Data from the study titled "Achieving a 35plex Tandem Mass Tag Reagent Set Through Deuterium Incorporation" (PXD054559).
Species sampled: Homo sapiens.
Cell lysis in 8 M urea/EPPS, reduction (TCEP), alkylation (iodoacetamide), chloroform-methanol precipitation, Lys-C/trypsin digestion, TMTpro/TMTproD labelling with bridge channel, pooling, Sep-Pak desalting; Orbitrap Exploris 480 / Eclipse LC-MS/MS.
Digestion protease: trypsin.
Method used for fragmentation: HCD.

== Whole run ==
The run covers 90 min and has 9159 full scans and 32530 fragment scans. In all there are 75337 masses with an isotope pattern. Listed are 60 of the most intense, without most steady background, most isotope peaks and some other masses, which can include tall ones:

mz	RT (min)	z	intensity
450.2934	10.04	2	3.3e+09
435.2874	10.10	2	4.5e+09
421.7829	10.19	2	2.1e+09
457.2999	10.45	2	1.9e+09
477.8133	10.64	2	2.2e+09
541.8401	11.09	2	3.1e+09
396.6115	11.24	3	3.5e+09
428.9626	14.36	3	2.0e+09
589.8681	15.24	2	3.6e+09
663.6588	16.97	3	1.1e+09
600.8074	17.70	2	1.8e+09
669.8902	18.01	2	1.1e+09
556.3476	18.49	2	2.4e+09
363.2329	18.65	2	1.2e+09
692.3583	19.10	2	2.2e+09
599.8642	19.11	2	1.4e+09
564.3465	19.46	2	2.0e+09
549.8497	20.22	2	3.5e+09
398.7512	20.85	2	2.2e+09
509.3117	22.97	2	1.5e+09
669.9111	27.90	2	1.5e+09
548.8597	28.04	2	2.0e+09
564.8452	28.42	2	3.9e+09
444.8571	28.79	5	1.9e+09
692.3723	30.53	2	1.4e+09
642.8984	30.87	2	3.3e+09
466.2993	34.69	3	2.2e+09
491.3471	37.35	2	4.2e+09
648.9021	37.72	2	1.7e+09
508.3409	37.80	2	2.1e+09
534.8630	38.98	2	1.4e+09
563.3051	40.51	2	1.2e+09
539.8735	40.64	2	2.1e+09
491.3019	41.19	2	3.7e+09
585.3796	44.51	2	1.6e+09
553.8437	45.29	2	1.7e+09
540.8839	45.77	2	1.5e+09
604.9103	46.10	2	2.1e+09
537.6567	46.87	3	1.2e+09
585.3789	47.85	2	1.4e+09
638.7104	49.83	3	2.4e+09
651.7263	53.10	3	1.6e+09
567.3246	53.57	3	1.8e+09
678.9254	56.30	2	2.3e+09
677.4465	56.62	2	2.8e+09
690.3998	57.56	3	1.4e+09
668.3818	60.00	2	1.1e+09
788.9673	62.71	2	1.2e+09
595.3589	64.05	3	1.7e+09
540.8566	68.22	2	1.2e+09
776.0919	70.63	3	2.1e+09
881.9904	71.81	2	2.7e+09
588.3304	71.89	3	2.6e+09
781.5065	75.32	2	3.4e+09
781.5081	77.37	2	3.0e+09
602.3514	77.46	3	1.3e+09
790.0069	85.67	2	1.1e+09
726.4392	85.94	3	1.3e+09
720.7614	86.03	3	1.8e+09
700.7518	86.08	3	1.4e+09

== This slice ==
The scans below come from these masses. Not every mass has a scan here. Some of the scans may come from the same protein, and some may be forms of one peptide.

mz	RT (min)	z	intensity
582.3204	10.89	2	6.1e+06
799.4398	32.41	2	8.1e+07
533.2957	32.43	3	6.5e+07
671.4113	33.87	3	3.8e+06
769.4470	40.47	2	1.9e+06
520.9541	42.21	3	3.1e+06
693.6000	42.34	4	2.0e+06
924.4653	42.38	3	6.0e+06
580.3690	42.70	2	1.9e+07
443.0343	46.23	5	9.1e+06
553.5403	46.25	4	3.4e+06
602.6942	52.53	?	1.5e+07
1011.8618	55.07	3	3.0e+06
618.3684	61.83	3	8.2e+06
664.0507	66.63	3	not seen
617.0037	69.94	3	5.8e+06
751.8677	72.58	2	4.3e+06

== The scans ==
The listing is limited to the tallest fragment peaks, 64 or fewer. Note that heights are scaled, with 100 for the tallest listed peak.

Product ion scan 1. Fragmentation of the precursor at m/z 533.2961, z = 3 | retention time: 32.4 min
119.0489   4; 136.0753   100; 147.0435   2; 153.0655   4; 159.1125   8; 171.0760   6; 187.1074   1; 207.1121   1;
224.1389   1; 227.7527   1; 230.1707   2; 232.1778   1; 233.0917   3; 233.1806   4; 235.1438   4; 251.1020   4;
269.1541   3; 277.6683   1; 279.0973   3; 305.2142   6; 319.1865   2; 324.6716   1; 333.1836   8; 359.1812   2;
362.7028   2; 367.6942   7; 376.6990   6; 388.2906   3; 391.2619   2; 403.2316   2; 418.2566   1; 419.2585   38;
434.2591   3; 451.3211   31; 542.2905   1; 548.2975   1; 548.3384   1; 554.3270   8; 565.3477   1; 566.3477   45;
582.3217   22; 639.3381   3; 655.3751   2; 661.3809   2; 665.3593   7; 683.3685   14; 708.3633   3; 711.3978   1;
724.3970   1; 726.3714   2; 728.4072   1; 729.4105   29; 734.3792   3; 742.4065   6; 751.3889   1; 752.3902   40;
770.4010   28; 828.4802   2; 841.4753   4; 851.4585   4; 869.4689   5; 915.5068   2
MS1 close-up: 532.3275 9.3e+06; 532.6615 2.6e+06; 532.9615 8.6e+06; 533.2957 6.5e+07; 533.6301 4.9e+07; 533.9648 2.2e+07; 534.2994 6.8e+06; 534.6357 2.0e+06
Explained peaks:
y1: 451.3211
y2: 566.3477
y3: 729.4105
y4: 828.4802
y5: 915.5068
b1: 419.2585
b2: 582.3217
b3: 683.3685
b4: 770.4010
b5: 869.4689
y2-H2O: 548.3384
y3-H2O: 711.3978
b3-H2O: 665.3593
b4-H2O: 752.3902
b5-H2O: 851.4585
a1: 391.2619
a2: 554.3270
a3: 655.3751
a4: 742.4065
a5: 841.4753
int(SV-CO): 159.1125
int(SV): 187.1074
int(YD-CO): 251.1020
int(YD): 279.0973
Y immonium: 136.0753
tag ion: 305.2142
Best hit: (+304.21)-NYTSVYDK(+304.21) (confidence 99%)

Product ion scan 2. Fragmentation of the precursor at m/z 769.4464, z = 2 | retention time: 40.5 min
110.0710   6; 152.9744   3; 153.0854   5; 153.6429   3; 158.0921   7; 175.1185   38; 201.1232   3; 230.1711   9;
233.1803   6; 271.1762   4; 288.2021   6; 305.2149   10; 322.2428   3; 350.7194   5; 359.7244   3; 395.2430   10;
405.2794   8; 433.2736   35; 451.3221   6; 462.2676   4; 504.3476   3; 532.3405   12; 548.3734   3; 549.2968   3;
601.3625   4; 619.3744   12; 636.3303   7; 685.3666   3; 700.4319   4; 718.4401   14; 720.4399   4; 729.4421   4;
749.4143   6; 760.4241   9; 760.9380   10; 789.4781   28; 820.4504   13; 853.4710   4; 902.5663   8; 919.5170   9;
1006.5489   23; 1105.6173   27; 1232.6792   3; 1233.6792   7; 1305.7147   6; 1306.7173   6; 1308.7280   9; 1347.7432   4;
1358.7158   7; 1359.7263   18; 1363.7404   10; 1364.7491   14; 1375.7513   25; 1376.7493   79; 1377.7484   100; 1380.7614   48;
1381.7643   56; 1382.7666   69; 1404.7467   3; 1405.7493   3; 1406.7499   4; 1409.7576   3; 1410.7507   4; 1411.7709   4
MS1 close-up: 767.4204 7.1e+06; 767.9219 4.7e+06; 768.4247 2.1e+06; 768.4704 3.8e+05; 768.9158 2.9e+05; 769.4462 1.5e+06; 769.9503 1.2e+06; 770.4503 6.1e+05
Explained peaks:
y1: 175.1185
y2: 288.2021
y4: 462.2676
y5: 549.2968
y6: 636.3303
y7: 749.4143
y8: 820.4504
y9: 919.5170
y10: 1006.5489
y11: 1105.6173
b1: 433.2736
b2: 532.3405
b3: 619.3744
b4: 718.4401
b5: 789.4781
b6: 902.5663
y1-NH3: 158.0921
y2-NH3: 271.1762
b3-H2O: 601.3625
b4-H2O: 700.4319
b10-H2O: 1232.6792
a1: 405.2794
a2: 504.3476
precursor-NH3²⁺: 760.9380
tag ion: 305.2149
Best hit: (+304.21)-QVSVALSSSSIR (confidence 99%)

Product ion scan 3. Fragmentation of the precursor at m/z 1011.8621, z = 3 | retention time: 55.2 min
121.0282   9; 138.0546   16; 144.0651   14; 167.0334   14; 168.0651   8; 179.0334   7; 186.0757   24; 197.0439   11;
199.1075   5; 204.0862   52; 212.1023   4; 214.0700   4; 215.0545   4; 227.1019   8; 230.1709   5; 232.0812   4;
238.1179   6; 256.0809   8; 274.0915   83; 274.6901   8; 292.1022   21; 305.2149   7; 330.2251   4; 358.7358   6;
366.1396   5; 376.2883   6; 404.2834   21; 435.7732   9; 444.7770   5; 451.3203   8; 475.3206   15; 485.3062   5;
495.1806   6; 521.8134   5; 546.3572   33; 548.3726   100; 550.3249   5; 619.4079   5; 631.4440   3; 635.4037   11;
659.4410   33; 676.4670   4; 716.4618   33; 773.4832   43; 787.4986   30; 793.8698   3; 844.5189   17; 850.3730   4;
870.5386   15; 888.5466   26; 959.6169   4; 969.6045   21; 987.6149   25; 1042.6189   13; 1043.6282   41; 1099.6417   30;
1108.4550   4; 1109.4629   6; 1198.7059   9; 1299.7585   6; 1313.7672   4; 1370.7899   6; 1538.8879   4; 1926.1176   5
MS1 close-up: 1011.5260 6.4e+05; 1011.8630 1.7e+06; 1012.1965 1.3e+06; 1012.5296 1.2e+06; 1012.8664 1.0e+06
Explained peaks:
y1: 451.3203
y2: 548.3726
y2²⁺: 274.6901
y3: 619.4079
y4: 716.4618
y4²⁺: 358.7358
y5: 773.4832
y6: 844.5189
y8: 1042.6189
y8²⁺: 521.8134
y9: 1099.6417
y9²⁺: 550.3249
y10: 1198.7059
y11: 1299.7585
b1: 404.2834
b2: 475.3206
b3: 546.3572
b4: 659.4410
b5: 787.4986
b6: 888.5466
b7: 987.6149
b11: 1313.7672
b12: 1370.7899
b14: 1538.8879
b6-H2O: 870.5386
b7-H2O: 969.6045
a1: 376.2883
a4: 631.4440
a7: 959.6169
HexNAc fragment: 138.0546
HexNAc fragment: 144.0651
HexNAc-2H2O: 168.0651
HexNAc-H2O: 186.0757
HexNAc: 204.0862
NeuAc-H2O: 274.0915
NeuAc: 292.1022
HexHexNAc: 366.1396
Y0²⁺: 1043.6282
int(PT): 199.1075
tag ion: 305.2149
Best hit: (+304.21)-VAALQTVGPTAGPAPK(+304.21) with O-linked sugar of composition HexNAc1Hex1NeuAc2 (+947.323 Da); the site is not settled (confidence 90%)

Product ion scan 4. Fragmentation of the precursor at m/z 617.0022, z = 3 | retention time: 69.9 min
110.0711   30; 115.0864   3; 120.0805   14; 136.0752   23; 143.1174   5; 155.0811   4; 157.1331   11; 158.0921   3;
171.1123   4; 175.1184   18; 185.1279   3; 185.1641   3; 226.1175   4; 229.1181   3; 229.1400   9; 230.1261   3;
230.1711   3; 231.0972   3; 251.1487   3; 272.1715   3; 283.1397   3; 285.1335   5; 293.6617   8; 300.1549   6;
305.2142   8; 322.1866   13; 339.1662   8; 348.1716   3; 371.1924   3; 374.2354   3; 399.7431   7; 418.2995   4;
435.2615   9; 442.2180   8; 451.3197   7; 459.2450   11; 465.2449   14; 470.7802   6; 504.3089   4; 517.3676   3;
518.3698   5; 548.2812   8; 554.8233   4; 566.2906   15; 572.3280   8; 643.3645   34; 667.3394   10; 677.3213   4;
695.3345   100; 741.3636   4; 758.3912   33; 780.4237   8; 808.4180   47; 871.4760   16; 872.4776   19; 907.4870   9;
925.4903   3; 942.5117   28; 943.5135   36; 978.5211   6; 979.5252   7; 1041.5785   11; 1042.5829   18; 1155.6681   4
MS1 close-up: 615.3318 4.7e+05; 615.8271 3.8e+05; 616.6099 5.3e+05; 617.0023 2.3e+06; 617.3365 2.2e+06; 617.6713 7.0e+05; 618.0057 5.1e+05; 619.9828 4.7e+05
Explained peaks:
y1: 175.1184
y2: 322.1866
y3: 459.2450
y3²⁺: 230.1261
y4: 572.3280
y5: 643.3645
y6: 758.3912
y7: 871.4760
y8: 942.5117
y9: 1041.5785
b1: 465.2449
b2: 566.2906
b3: 695.3345
b4: 808.4180
b5: 907.4870
b6: 978.5211
y1-NH3: 158.0921
y3-NH3: 442.2180
y6-NH3: 741.3636
y8-NH3: 925.4903
b2-H2O: 548.2812
b3-H2O: 677.3213
a3: 667.3394
a4: 780.4237
int(VA-CO): 143.1174
int(AI-CO): 157.1331
int(VA): 171.1123
int(AI): 185.1279
int(ID): 229.1181
int(TE): 231.0972
int(LH): 251.1487
int(HF): 285.1335
int(AID): 300.1549
int(AIDA): 371.1924
H immonium: 110.0711
F immonium: 120.0805
tag ion: 305.2142
b6 M+1: 979.5252
Best hit: (+304.21)-C(+57.02)TEIVAIDALHFR (confidence 99%)

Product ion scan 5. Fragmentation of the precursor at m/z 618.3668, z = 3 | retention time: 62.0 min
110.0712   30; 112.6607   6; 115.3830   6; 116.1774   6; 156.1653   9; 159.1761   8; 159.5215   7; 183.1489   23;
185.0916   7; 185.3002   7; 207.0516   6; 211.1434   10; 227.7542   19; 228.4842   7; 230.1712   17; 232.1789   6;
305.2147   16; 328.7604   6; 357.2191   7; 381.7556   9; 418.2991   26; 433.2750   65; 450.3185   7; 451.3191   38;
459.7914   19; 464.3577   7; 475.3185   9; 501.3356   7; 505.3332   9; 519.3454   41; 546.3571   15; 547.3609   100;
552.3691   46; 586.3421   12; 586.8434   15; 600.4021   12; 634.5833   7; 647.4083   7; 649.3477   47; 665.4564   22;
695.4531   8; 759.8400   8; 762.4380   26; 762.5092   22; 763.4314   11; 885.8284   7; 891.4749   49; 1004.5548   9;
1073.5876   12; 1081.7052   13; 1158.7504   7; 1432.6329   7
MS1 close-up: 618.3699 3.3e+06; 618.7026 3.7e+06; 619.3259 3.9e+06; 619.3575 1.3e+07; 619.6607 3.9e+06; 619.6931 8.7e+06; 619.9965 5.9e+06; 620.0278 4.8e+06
Explained peaks:
y1: 451.3191
y2: 552.3691
y3: 665.4564
y4: 762.5092
y4²⁺: 381.7556
b1: 433.2750
b3: 649.3477
b4: 762.4380
b5: 891.4749
b6: 1004.5548
b7-H2O: 1073.5876
tag ion: 305.2147
Best hit: (+304.21)-QTDLELSPLTK(+304.21) (confidence 99%)

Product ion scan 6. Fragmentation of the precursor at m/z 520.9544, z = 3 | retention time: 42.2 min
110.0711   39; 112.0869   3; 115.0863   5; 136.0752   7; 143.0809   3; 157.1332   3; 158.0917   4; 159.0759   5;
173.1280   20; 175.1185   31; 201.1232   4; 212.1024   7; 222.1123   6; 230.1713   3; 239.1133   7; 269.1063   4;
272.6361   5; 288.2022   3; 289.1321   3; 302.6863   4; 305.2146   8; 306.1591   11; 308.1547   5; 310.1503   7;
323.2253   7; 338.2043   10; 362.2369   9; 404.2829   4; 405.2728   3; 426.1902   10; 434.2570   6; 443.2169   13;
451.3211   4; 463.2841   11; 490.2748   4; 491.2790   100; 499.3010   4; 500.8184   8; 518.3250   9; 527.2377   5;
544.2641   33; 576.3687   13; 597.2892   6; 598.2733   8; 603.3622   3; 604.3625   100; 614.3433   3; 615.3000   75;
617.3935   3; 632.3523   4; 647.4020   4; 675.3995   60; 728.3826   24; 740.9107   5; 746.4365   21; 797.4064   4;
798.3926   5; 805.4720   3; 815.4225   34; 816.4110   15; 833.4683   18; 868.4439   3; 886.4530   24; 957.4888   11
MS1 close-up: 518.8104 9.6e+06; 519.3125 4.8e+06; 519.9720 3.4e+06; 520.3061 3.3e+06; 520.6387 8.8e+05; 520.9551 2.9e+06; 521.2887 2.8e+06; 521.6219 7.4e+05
Explained peaks:
y1: 175.1185
y2: 306.1591
y3: 443.2169
y3²⁺: 222.1123
y4: 544.2641
y4²⁺: 272.6361
y5: 615.3000
y5²⁺: 308.1547
y6: 728.3826
y7: 815.4225
y8: 886.4530
y9: 957.4888
b1: 362.2369
b2: 491.2790
b3: 604.3625
b4: 675.3995
b5: 746.4365
b6: 833.4683
y1-NH3: 158.0917
y2-NH3: 289.1321
y3-NH3: 426.1902
y4-NH3: 527.2377
y5-H2O: 597.2892
y5-NH3: 598.2733
y7-H2O: 797.4064
y7-NH3: 798.3926
y8-H2O: 868.4439
a2: 463.2841
a3: 576.3687
a4: 647.4020
a6: 805.4720
int(AA-CO): 115.0863
int(AA): 143.0809
int(AS): 159.0759
int(SI-CO): 173.1280
int(SI): 201.1232
int(TH): 239.1133
int(HM): 269.1063
int(ATH): 310.1503
H immonium: 110.0711
R-NH3 immonium: 112.0869
tag ion: 305.2146
Best hit: (+304.21)-GEIAASIATHMR (confidence 99%)

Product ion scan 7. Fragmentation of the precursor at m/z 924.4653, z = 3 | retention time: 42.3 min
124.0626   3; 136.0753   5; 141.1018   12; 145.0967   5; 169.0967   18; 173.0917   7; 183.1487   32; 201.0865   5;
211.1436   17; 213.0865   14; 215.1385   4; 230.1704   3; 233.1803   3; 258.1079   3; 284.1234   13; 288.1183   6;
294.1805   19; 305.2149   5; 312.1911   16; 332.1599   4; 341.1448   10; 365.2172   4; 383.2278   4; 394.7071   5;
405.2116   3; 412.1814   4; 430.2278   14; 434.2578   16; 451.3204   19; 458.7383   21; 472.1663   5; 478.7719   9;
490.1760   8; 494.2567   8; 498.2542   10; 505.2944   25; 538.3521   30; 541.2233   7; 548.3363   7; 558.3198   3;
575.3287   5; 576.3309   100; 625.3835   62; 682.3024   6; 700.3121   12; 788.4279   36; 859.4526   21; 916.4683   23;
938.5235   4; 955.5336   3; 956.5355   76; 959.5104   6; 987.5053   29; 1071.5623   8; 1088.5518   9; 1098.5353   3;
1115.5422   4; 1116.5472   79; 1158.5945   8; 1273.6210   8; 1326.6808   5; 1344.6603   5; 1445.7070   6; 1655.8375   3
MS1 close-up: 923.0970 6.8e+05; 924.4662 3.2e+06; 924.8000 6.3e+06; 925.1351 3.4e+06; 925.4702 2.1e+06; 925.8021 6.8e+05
Explained peaks:
y1: 451.3204
y2: 538.3521
y3: 625.3835
y6: 956.5355
y6²⁺: 478.7719
y7: 1071.5623
y8: 1158.5945
y9: 1273.6210
y10: 1344.6603
y11: 1445.7070
y13: 1655.8375
y19²⁺: 1098.5353
b1: 434.2578
b2: 505.2944
b3: 576.3309
b6: 859.4526
b7: 916.4683
b8: 987.5053
b9: 1116.5472
b11: 1326.6808
y6-H2O: 938.5235
b3-H2O: 558.3198
a3: 548.3363
a8: 959.5104
a9: 1088.5518
int(AP-CO): 141.1018
int(TA-CO): 145.0967
int(AP): 169.0967
int(TA): 173.0917
int(PI-CO): 183.1487
int(AE): 201.0865
int(PI): 211.1436
int(PD): 213.0865
int(IT): 215.1385
int(GAE): 258.1079
int(APD): 284.1234
int(TAD): 288.1183
int(PIT-H2O): 294.1805
int(PIT): 312.1911
int(PAY): 332.1599
int(PDAG): 341.1448
int(PITA): 383.2278
int(PDAGA): 412.1814
int(PITAD): 498.2542
int(PDAGAE): 541.2233
Y immonium: 136.0753
tag ion: 305.2149
Best hit: (+304.21)-EAAPDAGAEPITADSDPAYSSK(+304.21) (confidence 99%)

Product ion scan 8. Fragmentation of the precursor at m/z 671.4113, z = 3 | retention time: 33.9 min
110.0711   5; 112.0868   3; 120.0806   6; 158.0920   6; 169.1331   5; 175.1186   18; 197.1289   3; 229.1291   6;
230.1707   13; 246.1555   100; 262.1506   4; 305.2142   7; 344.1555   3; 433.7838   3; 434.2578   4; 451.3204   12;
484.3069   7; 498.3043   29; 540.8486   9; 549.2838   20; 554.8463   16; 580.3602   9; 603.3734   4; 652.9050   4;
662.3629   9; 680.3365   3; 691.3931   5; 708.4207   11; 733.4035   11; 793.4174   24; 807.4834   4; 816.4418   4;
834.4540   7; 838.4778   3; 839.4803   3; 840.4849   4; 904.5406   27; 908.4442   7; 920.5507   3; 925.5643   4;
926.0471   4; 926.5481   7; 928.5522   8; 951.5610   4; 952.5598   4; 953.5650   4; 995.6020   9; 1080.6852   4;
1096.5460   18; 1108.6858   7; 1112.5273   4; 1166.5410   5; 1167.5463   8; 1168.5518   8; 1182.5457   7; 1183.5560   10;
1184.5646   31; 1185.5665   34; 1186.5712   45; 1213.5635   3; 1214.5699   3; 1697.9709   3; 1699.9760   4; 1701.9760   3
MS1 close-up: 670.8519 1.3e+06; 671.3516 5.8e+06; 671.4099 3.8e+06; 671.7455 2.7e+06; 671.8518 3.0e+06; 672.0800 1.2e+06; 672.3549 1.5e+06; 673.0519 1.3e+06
Explained peaks:
y1: 451.3204
y2: 580.3602
y3: 708.4207
y4: 807.4834
y5: 904.5406
b2²⁺: 433.7838
b3: 995.6020
b3²⁺: 498.3043
b4: 1108.6858
b4²⁺: 554.8463
b5²⁺: 603.3734
b6²⁺: 652.9050
y3-NH3: 691.3931
a4: 1080.6852
tag ion: 305.2142
Best hit: (+304.21)-K(+304.21)EEIPVQEK(+304.21) (confidence 99%)

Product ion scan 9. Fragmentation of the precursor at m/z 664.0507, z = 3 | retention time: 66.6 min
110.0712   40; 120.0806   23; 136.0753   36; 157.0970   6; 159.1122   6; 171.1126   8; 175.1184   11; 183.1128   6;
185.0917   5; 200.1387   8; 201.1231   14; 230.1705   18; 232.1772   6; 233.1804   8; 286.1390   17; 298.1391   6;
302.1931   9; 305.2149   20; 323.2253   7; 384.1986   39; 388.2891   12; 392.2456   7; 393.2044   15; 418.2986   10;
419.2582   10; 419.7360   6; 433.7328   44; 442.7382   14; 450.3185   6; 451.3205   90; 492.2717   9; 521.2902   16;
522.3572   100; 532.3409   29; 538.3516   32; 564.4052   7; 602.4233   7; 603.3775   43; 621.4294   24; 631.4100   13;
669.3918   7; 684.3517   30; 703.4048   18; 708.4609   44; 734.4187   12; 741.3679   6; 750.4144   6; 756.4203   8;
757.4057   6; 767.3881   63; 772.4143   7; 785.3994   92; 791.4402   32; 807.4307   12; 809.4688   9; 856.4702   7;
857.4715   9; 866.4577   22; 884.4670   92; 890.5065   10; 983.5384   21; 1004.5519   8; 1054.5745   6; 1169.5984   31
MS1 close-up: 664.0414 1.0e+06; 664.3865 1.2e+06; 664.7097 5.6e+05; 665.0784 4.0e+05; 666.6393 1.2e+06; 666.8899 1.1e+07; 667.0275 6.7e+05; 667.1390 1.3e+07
Explained peaks:
y1: 451.3205
y2: 522.3572
y3: 621.4294
y4: 708.4609
y9²⁺: 603.3775
b1: 392.2456
b2: 521.2902
b3: 684.3517
b4: 785.3994
b5: 884.4670
b6: 983.5384
b7: 1054.5745
b8: 1169.5984
y12-NH3²⁺: 791.4402
b4-H2O: 767.3881
b5-H2O: 866.4577
a4: 757.4057
a5: 856.4702
int(VA): 171.1126
int(TV-H2O): 183.1128
int(TV): 201.1231
int(VAD): 286.1390
Y immonium: 136.0753
tag ion: 305.2149
Best hit: (+304.21)-SEYTVVADISVAK(+304.21) (confidence 99%)

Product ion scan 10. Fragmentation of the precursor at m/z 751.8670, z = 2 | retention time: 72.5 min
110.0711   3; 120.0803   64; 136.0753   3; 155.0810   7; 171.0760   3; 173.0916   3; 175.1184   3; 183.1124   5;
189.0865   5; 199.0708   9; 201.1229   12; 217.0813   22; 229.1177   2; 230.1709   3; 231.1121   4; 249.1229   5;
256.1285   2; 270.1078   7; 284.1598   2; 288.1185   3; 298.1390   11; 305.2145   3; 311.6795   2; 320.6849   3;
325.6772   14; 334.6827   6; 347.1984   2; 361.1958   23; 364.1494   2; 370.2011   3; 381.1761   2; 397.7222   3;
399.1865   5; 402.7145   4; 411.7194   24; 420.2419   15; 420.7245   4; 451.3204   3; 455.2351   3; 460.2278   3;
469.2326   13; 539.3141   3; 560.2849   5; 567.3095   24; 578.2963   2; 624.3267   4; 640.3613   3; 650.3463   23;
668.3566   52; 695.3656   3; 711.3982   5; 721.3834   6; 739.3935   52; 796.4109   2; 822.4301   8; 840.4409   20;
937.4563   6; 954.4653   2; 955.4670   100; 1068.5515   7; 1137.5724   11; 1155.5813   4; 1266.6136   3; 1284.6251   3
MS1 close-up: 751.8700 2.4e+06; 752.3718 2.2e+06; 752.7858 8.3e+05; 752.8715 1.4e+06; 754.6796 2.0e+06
Explained peaks: no assignments
Best hit: no peptide assigned

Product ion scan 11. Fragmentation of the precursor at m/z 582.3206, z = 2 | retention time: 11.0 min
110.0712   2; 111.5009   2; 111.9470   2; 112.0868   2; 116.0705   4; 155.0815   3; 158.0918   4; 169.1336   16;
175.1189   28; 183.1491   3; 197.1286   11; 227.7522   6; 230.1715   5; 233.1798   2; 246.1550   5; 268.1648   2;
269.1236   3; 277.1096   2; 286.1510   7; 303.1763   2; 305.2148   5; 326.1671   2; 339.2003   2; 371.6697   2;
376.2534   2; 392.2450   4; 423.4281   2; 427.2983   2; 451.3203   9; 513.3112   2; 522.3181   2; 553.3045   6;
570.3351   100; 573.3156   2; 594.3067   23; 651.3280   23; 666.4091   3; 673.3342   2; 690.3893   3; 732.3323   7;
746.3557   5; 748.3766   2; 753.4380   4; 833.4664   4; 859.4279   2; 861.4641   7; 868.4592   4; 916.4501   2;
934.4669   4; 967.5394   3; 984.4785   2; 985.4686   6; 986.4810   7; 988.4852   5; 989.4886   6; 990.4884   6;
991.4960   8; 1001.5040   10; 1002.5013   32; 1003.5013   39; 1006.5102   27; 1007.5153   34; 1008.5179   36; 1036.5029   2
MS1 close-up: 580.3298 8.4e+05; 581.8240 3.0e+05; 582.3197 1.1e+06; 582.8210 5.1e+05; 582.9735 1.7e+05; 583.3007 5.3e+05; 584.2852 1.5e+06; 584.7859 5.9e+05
Explained peaks:
y1: 175.1189
y2: 303.1763
y4: 513.3112
y5: 570.3351
b1: 392.2450
b3: 594.3067
b4: 651.3280
b5: 748.3766
b6: 861.4641
y1-NH3: 158.0918
y2-NH3: 286.1510
y5-NH3: 553.3045
a6: 833.4664
precursor-H2O²⁺: 573.3156
int(GPI): 268.1648
int(PIQ): 339.2003
R-NH3 immonium: 112.0868
tag ion: 305.2148
Best hit: (+304.21)-SSDGPIQR (confidence 98%)

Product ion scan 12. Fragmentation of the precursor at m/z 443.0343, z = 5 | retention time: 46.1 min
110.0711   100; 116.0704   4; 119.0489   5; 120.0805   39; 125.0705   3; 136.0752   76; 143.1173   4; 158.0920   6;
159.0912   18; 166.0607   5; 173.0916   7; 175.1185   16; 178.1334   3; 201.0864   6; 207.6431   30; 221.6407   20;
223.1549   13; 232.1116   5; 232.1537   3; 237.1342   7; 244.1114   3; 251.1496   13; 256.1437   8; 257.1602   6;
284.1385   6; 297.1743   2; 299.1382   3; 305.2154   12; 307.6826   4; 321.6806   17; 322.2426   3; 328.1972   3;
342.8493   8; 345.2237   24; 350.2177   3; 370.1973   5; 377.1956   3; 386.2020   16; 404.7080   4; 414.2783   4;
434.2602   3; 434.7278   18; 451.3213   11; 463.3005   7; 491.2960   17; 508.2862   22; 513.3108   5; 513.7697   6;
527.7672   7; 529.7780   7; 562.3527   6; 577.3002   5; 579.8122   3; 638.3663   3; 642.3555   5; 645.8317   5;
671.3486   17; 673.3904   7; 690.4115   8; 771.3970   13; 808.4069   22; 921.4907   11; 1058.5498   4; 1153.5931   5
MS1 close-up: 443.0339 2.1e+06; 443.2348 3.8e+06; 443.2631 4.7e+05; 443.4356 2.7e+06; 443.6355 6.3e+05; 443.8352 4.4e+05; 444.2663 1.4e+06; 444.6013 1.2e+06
Explained peaks:
y1: 175.1185
y3: 345.2237
y4: 508.2862
y5: 671.3486
y6: 808.4069
y6²⁺: 404.7080
y7: 921.4907
y8: 1058.5498
y8²⁺: 529.7780
b1²⁺: 221.6407
b2: 513.3108
b2²⁺: 257.1602
b3: 642.3555
b3²⁺: 321.6806
b4: 771.3970
b4²⁺: 386.2020
b5²⁺: 434.7278
b6²⁺: 527.7672
b7: 1153.5931
b7²⁺: 577.3002
b8²⁺: 645.8317
y1-NH3: 158.0920
y3-NH3: 328.1972
b4-H2O²⁺: 377.1956
a1: 414.2783
int(AE-CO): 173.0916
int(AE): 201.0864
int(HL-CO): 223.1549
int(VH): 237.1342
int(HL): 251.1496
int(PW-CO): 256.1437
int(PW): 284.1385
int(VHL): 350.2177
H immonium: 110.0711
Y immonium: 136.0752
W immonium: 159.0912
tag ion: 305.2154
Best hit: (+304.21)-HAEEPWVHLHYYGLR (confidence 99%)

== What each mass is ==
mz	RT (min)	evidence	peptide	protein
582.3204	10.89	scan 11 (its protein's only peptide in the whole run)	(+304.21)-SSDGPIQR	MED29 (rests on one peptide)
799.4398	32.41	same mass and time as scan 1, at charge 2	(+304.21)-NYTSVYDK(+304.21)	GDA
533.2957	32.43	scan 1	(+304.21)-NYTSVYDK(+304.21)	GDA
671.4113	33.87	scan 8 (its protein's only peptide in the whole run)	(+304.21)-K(+304.21)EEIPVQEK(+304.21)	RAD51AP1 (rests on one peptide)
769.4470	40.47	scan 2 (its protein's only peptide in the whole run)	(+304.21)-QVSVALSSSSIR	NUDCD3 (rests on one peptide)
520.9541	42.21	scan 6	(+304.21)-GEIAASIATHMR	SCO1
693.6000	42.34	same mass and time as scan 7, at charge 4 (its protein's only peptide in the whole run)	(+304.21)-EAAPDAGAEPITADSDPAYSSK(+304.21)	CCAR2 (rests on one peptide)
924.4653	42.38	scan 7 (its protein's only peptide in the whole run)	(+304.21)-EAAPDAGAEPITADSDPAYSSK(+304.21)	CCAR2 (rests on one peptide)
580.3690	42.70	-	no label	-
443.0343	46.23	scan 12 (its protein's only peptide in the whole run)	(+304.21)-HAEEPWVHLHYYGLR	POLR3E (rests on one peptide)
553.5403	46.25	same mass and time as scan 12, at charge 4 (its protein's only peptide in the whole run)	(+304.21)-HAEEPWVHLHYYGLR	POLR3E (rests on one peptide)
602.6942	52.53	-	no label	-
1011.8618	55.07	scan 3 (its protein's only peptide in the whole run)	(+304.21)-VAALQTVGPTAGPAPK(+304.21), carrying O-linked sugar of composition HexNAc1Hex1NeuAc2 (+947.323 Da) at an undetermined site	KIAA2013 (rests on one peptide)
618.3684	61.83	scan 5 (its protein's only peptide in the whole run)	(+304.21)-QTDLELSPLTK(+304.21)	SKA2 (rests on one peptide)
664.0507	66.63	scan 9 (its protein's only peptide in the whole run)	(+304.21)-SEYTVVADISVAK(+304.21)	ADH5 (rests on one peptide)
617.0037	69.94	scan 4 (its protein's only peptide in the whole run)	(+304.21)-C(+57.02)TEIVAIDALHFR	PARG (rests on one peptide)
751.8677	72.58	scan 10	no label	-